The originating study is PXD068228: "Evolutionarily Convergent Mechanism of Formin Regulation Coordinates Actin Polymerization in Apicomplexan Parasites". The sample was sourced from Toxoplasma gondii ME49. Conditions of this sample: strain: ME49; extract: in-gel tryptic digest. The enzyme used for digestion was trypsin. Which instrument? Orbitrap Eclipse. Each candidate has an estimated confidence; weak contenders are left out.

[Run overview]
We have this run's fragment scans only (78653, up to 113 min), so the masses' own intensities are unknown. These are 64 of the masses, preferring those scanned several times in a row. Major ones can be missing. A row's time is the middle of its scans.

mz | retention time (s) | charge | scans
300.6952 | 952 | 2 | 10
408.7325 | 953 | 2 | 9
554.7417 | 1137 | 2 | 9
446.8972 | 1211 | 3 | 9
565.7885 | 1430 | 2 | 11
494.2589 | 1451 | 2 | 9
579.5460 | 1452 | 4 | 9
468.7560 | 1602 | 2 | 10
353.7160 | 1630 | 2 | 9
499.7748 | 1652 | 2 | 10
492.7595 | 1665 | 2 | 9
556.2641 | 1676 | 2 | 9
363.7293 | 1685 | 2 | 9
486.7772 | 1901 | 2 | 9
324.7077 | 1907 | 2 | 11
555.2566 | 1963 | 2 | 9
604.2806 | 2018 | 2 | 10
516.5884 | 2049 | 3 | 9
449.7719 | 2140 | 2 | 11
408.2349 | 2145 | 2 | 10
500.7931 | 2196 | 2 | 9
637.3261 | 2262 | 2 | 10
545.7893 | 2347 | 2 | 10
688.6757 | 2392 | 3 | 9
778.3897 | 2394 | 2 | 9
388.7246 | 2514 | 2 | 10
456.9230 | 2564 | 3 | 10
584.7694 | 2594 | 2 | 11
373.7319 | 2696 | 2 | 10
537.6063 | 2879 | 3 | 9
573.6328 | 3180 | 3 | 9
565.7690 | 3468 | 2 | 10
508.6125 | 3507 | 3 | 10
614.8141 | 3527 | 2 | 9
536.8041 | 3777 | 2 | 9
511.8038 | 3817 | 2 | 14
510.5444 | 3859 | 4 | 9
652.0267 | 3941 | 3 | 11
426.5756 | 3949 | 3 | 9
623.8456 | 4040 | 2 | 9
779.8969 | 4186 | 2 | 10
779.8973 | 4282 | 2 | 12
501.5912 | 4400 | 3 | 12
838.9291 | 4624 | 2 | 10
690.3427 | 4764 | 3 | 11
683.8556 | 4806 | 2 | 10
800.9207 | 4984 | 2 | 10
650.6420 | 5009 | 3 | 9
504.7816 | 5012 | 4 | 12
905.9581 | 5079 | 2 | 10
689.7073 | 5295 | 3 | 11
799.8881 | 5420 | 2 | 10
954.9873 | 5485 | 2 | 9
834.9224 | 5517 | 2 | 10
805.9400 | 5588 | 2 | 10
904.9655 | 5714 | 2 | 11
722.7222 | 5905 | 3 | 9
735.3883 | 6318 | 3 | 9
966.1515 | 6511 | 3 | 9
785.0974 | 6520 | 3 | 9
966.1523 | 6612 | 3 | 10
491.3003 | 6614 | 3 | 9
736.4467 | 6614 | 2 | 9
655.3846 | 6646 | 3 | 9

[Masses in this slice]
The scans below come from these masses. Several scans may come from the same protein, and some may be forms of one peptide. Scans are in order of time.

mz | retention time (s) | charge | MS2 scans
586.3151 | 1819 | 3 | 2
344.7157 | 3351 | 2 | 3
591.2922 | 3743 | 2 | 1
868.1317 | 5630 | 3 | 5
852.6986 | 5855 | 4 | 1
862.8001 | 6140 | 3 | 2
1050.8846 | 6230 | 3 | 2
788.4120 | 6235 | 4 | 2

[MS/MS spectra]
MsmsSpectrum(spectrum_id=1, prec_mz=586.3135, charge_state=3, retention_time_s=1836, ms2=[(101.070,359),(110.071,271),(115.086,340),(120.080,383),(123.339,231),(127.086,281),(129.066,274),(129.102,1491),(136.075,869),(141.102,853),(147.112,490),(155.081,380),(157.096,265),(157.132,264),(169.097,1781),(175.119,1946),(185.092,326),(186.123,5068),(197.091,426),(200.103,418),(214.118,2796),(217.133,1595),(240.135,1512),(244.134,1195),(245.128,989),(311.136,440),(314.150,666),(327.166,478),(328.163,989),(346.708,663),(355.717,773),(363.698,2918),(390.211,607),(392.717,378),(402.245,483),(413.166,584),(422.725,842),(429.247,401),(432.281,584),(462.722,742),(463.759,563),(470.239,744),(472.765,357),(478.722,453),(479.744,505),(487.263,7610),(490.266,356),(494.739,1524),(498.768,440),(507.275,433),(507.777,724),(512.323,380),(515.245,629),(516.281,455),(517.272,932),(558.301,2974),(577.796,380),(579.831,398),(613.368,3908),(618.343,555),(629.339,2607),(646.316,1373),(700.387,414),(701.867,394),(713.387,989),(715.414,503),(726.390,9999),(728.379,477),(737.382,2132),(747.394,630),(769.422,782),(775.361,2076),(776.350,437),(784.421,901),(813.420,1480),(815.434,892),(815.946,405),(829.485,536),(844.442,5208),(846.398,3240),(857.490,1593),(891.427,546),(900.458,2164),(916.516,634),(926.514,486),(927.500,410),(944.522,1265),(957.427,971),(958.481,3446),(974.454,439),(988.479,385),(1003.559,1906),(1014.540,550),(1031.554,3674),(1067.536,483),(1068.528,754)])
Suggested sequence: none found
Part of the spectrum fits: LKDPSTAAQAEEDVQR, 3+, precursor 586.63. Ions: y1 175.119, y3 402.245, y4 517.272, y5 646.316, b7 713.387, y6 775.361, b8 784.421, y7 846.398, y8 974.454

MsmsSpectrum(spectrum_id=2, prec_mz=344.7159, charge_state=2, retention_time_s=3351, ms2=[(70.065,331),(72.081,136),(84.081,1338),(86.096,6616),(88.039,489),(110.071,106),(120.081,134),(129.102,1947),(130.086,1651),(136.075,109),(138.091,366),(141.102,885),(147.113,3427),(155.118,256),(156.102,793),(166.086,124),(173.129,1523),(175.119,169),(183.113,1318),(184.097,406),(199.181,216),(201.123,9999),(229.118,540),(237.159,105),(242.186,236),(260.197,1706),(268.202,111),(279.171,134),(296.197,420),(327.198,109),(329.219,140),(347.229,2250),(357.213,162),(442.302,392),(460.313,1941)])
Suggested sequence: no reliable match

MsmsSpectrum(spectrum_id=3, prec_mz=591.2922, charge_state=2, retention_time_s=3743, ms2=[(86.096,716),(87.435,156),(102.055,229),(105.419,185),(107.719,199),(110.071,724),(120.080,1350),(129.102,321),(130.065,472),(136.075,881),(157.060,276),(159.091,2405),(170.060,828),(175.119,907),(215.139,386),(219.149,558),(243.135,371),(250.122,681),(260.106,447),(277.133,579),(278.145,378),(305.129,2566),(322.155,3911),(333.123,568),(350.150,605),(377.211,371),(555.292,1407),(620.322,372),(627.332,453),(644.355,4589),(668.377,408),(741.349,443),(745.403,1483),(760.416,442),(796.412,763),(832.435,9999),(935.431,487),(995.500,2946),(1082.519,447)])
Suggested sequence: WYSTPMQLR - 99%
Protein: Uncharacterized protein (TGME49_291880, S8EXB5)
Peak labels:
  175.119 y1
  644.355 y5
  745.403 y6
  832.435 y7
  995.500 y8
  350.150 b2
  627.332 y5-NH3
  322.155 a2
  260.106 internal MQ
  86.096 immonium L/I
  136.075 immonium Y
  159.091 immonium W

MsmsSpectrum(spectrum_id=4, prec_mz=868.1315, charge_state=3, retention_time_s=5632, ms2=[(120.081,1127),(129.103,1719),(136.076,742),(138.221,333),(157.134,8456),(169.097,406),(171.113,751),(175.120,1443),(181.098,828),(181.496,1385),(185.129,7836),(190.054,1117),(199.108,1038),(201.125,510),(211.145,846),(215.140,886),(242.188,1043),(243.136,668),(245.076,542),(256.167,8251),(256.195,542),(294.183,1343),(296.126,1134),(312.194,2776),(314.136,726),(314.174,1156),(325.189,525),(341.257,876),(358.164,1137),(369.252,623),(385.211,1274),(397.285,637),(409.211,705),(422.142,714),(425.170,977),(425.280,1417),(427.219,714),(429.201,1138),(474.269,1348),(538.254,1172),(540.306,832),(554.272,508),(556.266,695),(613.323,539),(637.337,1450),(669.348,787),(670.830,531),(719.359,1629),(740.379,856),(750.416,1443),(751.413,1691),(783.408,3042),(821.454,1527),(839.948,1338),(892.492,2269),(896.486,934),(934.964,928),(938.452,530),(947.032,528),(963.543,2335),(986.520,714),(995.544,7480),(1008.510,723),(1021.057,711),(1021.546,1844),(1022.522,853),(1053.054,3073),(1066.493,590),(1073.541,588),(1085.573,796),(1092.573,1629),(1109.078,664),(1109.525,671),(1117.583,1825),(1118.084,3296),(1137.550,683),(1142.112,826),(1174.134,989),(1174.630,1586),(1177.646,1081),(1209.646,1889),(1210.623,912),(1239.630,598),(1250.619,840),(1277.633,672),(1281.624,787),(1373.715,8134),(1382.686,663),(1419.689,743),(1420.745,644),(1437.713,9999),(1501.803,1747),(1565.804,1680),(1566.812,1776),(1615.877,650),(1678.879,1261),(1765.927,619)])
Suggested sequence: AIALEDPTIIKPTM(ox)AEAALYGLER - 99%
Protein: Uncharacterized protein (TGME49_291880, S8EXB5)
Peak labels:
  175.120 y1
  474.269 y4
  637.337 y5
  750.416 y6
  821.454 y7
  892.492 y8
  1021.546 y9
  1092.573 y10
  670.830 y12 2+
  1437.713 y13
  719.359 y13 2+
  1565.804 y14
  783.408 y14 2+
  1678.879 y15
  839.948 y15 2+
  896.486 y16 2+
  995.544 y18 2+
  1053.054 y19 2+
  1117.583 y20 2+
  1174.134 y21 2+
  1209.646 y22 2+
  185.129 b2
  256.167 b3
  369.252 b4
  613.323 b6
  1373.715 y13-CH4SO
  1419.689 y13-H2O
  1501.803 y14-CH4SO
  963.543 y18-CH4SO 2+
  1021.057 y19-CH4SO 2+
  1085.573 y20-CH4SO 2+
  1109.078 y20-NH3 2+
  1177.646 y22-CH4SO 2+
  157.134 a2
  341.257 a4
  171.113 internal GL
  181.098 internal PT-H2O
  199.108 internal PT
  215.140 internal TI
  242.188 internal IK
  243.136 internal LE
  245.076 internal ED
  294.183 internal PTI-H2O
  296.126 internal DPT-H2O
  312.194 internal PTI
  314.136 internal DPT
  314.174 internal ALE
  358.164 internal LED
  385.211 internal EAAL
  425.280 internal PTII
  427.219 internal DPTI
  429.201 internal ALED
  136.076 immonium Y
  1118.084 y20 2+ iso1
  1174.630 y21 2+ iso1
  1566.812 y14 iso1

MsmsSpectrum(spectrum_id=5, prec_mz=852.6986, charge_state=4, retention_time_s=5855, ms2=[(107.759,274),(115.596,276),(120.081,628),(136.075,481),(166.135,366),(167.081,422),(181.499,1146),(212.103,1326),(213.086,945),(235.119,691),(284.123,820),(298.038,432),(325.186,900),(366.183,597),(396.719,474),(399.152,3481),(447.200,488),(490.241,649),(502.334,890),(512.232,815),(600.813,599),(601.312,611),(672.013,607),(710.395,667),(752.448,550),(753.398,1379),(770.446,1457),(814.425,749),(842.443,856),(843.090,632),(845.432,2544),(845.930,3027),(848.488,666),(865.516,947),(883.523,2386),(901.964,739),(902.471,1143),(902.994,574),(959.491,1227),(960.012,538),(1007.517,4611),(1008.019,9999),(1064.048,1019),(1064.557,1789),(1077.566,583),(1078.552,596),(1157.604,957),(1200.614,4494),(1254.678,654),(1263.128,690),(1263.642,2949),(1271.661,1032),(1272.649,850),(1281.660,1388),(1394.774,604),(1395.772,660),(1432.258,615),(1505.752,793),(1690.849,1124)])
Suggested sequence: EKIANTLIPDADLPNLPSPHAPEEDLDLTLR - 90%
Protein: Uncharacterized protein (TGME49_291880, S8EXB5)
Peak labels:
  502.334 y4
  1200.614 y10
  600.813 y10 2+
  1271.661 y11
  1505.752 y13
  753.398 y13 2+
  845.432 y15 2+
  901.964 y16 2+
  1007.517 y18 2+
  672.013 y18 3+
  1064.048 y19 2+
  1263.128 y23 2+
  770.446 b7
  883.523 b8
  1281.660 b12
  1394.774 b13
  1078.552 b30 3+
  865.516 b8-H2O
  1263.642 b12-H2O
  212.103 internal PN
  213.086 internal PD
  235.119 internal PH
  284.123 internal PDA
  325.186 internal LPN
  399.152 internal PDAD
  490.241 internal PSPHA
  512.232 internal PDADL
  601.312 y10 2+ iso1
  845.930 y15 2+ iso1
  902.471 y16 2+ iso1
  1008.019 y18 2+ iso1
  1064.557 y19 2+ iso1
  1395.772 b13 iso1

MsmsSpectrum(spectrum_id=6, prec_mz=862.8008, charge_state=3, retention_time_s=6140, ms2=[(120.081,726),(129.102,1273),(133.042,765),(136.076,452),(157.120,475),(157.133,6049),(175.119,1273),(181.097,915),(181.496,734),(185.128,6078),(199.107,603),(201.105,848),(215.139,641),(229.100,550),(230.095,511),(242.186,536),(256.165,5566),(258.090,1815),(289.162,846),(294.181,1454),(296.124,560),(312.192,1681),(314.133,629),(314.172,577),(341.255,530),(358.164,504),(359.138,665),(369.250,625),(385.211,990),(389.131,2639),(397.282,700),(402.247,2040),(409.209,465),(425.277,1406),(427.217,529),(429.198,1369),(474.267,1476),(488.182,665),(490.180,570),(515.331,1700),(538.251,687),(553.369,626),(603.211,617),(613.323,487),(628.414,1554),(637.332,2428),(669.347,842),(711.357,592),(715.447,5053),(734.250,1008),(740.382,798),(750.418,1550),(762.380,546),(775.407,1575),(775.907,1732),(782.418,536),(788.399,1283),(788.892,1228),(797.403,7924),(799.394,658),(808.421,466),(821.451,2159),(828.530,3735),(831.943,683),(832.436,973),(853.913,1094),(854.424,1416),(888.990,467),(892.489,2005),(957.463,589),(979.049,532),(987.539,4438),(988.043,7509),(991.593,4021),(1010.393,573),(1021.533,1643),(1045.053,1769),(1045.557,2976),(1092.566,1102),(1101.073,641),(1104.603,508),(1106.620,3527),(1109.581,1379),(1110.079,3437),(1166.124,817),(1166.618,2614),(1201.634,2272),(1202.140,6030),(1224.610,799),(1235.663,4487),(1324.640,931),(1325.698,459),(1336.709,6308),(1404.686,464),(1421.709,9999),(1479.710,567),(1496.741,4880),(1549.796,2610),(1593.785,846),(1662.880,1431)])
Against scan 4, this peptide measures about 15.99 Da lighter. Recurring here: scan 4's y1, y4, y5, y6, y7, y8, y9 and y10. Moved by the same mass, divided by the ion's charge: scan 4's y13 to 1421.709, y13 2+ to 711.357, y14 to 1549.796, y14 2+ to 775.407, y15 to 1662.880.
Suggested sequence: AIALEDPTIIKPTMAEAALYGLER - 99%
Protein: Uncharacterized protein (TGME49_291880, S8EXB5)
Peak labels:
  175.119 y1
  474.267 y4
  637.332 y5
  750.418 y6
  821.451 y7
  892.489 y8
  1021.533 y9
  1092.566 y10
  1421.709 y13
  711.357 y13 2+
  1549.796 y14
  775.407 y14 2+
  1662.880 y15
  831.943 y15 2+
  987.539 y18 2+
  1045.053 y19 2+
  1109.581 y20 2+
  1166.124 y21 2+
  1201.634 y22 2+
  185.128 b2
  256.165 b3
  369.250 b4
  613.323 b6
  1404.686 y13-NH3
  157.133 a2
  341.255 a4
  294.181 internal PTI-H2O
  296.124 internal DPT-H2O
  312.192 internal PTI
  314.133 internal DPT
  314.172 internal ALE
  425.277 internal PTII
  427.217 internal DPTI
  429.198 internal ALED
  553.369 internal PTIIK
  136.076 immonium Y
  775.907 y14 2+ iso1
  988.043 y18 2+ iso1
  1045.557 y19 2+ iso1
  1110.079 y20 2+ iso1
  1202.140 y22 2+ iso1

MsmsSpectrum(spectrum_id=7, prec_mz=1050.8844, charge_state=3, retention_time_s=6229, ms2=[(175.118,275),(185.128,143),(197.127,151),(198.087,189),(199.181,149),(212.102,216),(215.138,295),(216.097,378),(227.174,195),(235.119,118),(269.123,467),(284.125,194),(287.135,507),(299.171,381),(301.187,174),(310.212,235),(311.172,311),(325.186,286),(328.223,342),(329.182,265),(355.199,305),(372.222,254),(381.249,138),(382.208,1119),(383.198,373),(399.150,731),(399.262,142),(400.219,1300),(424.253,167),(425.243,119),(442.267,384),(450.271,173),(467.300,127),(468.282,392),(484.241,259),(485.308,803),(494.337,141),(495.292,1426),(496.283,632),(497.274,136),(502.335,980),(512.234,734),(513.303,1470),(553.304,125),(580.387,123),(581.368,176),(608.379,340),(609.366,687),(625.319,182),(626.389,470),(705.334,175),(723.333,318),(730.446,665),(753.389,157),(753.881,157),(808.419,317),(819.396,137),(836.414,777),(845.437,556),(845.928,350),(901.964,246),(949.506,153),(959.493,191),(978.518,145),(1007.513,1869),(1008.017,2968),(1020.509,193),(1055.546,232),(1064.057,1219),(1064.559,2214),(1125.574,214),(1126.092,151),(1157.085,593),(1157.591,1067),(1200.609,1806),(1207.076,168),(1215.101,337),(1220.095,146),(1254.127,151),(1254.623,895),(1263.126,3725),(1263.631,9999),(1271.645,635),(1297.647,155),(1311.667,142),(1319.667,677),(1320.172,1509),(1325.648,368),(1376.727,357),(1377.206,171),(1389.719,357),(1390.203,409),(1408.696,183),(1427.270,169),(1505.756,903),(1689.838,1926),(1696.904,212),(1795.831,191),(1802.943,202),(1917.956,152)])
Relative to scan 5, the neutral mass is about 257.13 Da lighter. The peaks in common include scan 5's y10, y11, y13, y13 2+, y16 2+, y18 2+, y19 2+ and y23 2+. Shifted by that mass: scan 5's b7 to 513.303 (b5 here), b8 to 626.389 (b6 here).
Suggested sequence: IANTLIPDADLPNLPSPHAPEEDLDLTLR - 99%
Protein: Uncharacterized protein (TGME49_291880, S8EXB5)
Peak labels:
  175.118 y1
  502.335 y4
  730.446 y6
  1200.609 y10
  1271.645 y11
  1408.696 y12
  1505.756 y13
  753.389 y13 2+
  1689.838 y15
  1802.943 y16
  901.964 y16 2+
  1007.513 y18 2+
  1064.057 y19 2+
  1157.085 y21 2+
  1263.126 y23 2+
  1319.667 y24 2+
  185.128 b2
  299.171 b3
  400.219 b4
  513.303 b5
  626.389 b6
  372.222 y3-NH3
  485.308 y4-NH3
  1254.623 y11-NH3
  836.414 y15-H2O 2+
  1055.546 y19-NH3 2+
  1254.127 y23-H2O 2+
  382.208 b4-H2O
  495.292 b5-H2O
  496.283 b5-NH3
  608.379 b6-H2O
  609.366 b6-NH3
  197.127 internal TL-H2O
  198.087 internal NT-H2O
  199.181 internal LI-CO
  212.102 internal PN
  215.138 internal TL
  216.097 internal NT
  227.174 internal LI
  235.119 internal PH
  269.123 internal ANT-H2O
  284.125 internal PDA
  287.135 internal ANT
  310.212 internal TLI-H2O
  311.172 internal NTL-H2O
  325.186 internal LPN
  328.223 internal TLI
  329.182 internal NTL
  399.150 internal PDAD
  442.267 internal NTLI
  512.234 internal PDADL
  1008.017 y18 2+ iso1
  1064.559 y19 2+ iso1
  1157.591 y21 2+ iso1
  1263.631 y23 2+ iso1
  1320.172 y24 2+ iso1

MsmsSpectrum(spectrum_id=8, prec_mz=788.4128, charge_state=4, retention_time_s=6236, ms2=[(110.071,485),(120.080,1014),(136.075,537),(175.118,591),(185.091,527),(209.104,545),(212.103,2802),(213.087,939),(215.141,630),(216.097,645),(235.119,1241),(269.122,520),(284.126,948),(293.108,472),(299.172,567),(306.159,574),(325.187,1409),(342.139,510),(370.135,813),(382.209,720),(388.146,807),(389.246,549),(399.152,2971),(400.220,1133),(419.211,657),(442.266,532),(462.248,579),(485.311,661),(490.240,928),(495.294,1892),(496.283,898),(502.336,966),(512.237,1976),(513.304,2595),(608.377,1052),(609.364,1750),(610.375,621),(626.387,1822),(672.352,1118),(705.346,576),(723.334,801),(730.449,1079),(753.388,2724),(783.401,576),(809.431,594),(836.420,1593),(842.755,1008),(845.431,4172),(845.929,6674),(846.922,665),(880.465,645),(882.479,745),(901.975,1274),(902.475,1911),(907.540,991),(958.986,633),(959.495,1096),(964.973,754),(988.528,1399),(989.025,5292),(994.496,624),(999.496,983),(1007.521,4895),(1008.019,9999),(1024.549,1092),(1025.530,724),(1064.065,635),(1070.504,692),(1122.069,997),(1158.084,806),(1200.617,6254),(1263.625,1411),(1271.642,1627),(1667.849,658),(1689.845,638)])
The same neutral mass as scan 7, in a different charge state and at about the same time. The peaks in common include that scan's y6, y10, y11, y13 2+, y15, y16 2+, y18 2+ and y19 2+.
Suggested sequence: IANTLIPDADLPNLPSPHAPEEDLDLTLR - 99%
Protein: Uncharacterized protein (TGME49_291880, S8EXB5)
Peak labels:
  175.118 y1
  389.246 y3
  502.336 y4
  730.449 y6
  1200.617 y10
  1271.642 y11
  753.388 y13 2+
  1689.845 y15
  845.431 y15 2+
  901.975 y16 2+
  958.986 y17 2+
  1007.521 y18 2+
  1064.065 y19 2+
  299.172 b3
  400.220 b4
  513.304 b5
  626.387 b6
  1024.549 b10
  485.311 y4-NH3
  836.420 y15-H2O 2+
  382.209 b4-H2O
  495.294 b5-H2O
  496.283 b5-NH3
  608.377 b6-H2O
  609.364 b6-NH3
  284.126 internal PDA
  306.159 internal PHA
  325.187 internal LPN
  399.152 internal PDAD
  442.266 internal NTLI
  490.240 internal PSPHA
  512.237 internal PDADL
  110.071 immonium H
  845.929 y15 2+ iso1
  902.475 y16 2+ iso1
  959.495 y17 2+ iso1
  1008.019 y18 2+ iso1

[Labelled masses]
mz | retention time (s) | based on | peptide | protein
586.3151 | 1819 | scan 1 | not assigned | -
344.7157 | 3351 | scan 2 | not assigned | -
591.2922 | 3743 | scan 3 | WYSTPMQLR | Uncharacterized protein (S8EXB5)
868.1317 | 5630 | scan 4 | AIALEDPTIIKPTM(ox)AEAALYGLER | Uncharacterized protein (S8EXB5)
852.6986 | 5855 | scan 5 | EKIANTLIPDADLPNLPSPHAPEEDLDLTLR | Uncharacterized protein (S8EXB5)
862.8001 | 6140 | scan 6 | AIALEDPTIIKPTMAEAALYGLER | Uncharacterized protein (S8EXB5)
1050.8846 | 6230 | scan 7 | IANTLIPDADLPNLPSPHAPEEDLDLTLR | Uncharacterized protein (S8EXB5)
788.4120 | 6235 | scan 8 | IANTLIPDADLPNLPSPHAPEEDLDLTLR | Uncharacterized protein (S8EXB5)

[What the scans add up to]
- Scans 3, 4, 5, 6, 7 and 8: 4 peptides of Uncharacterized protein (TGME49_291880, S8EXB5). These scans cover residues 269-277 and 280-334 of its 783 residues.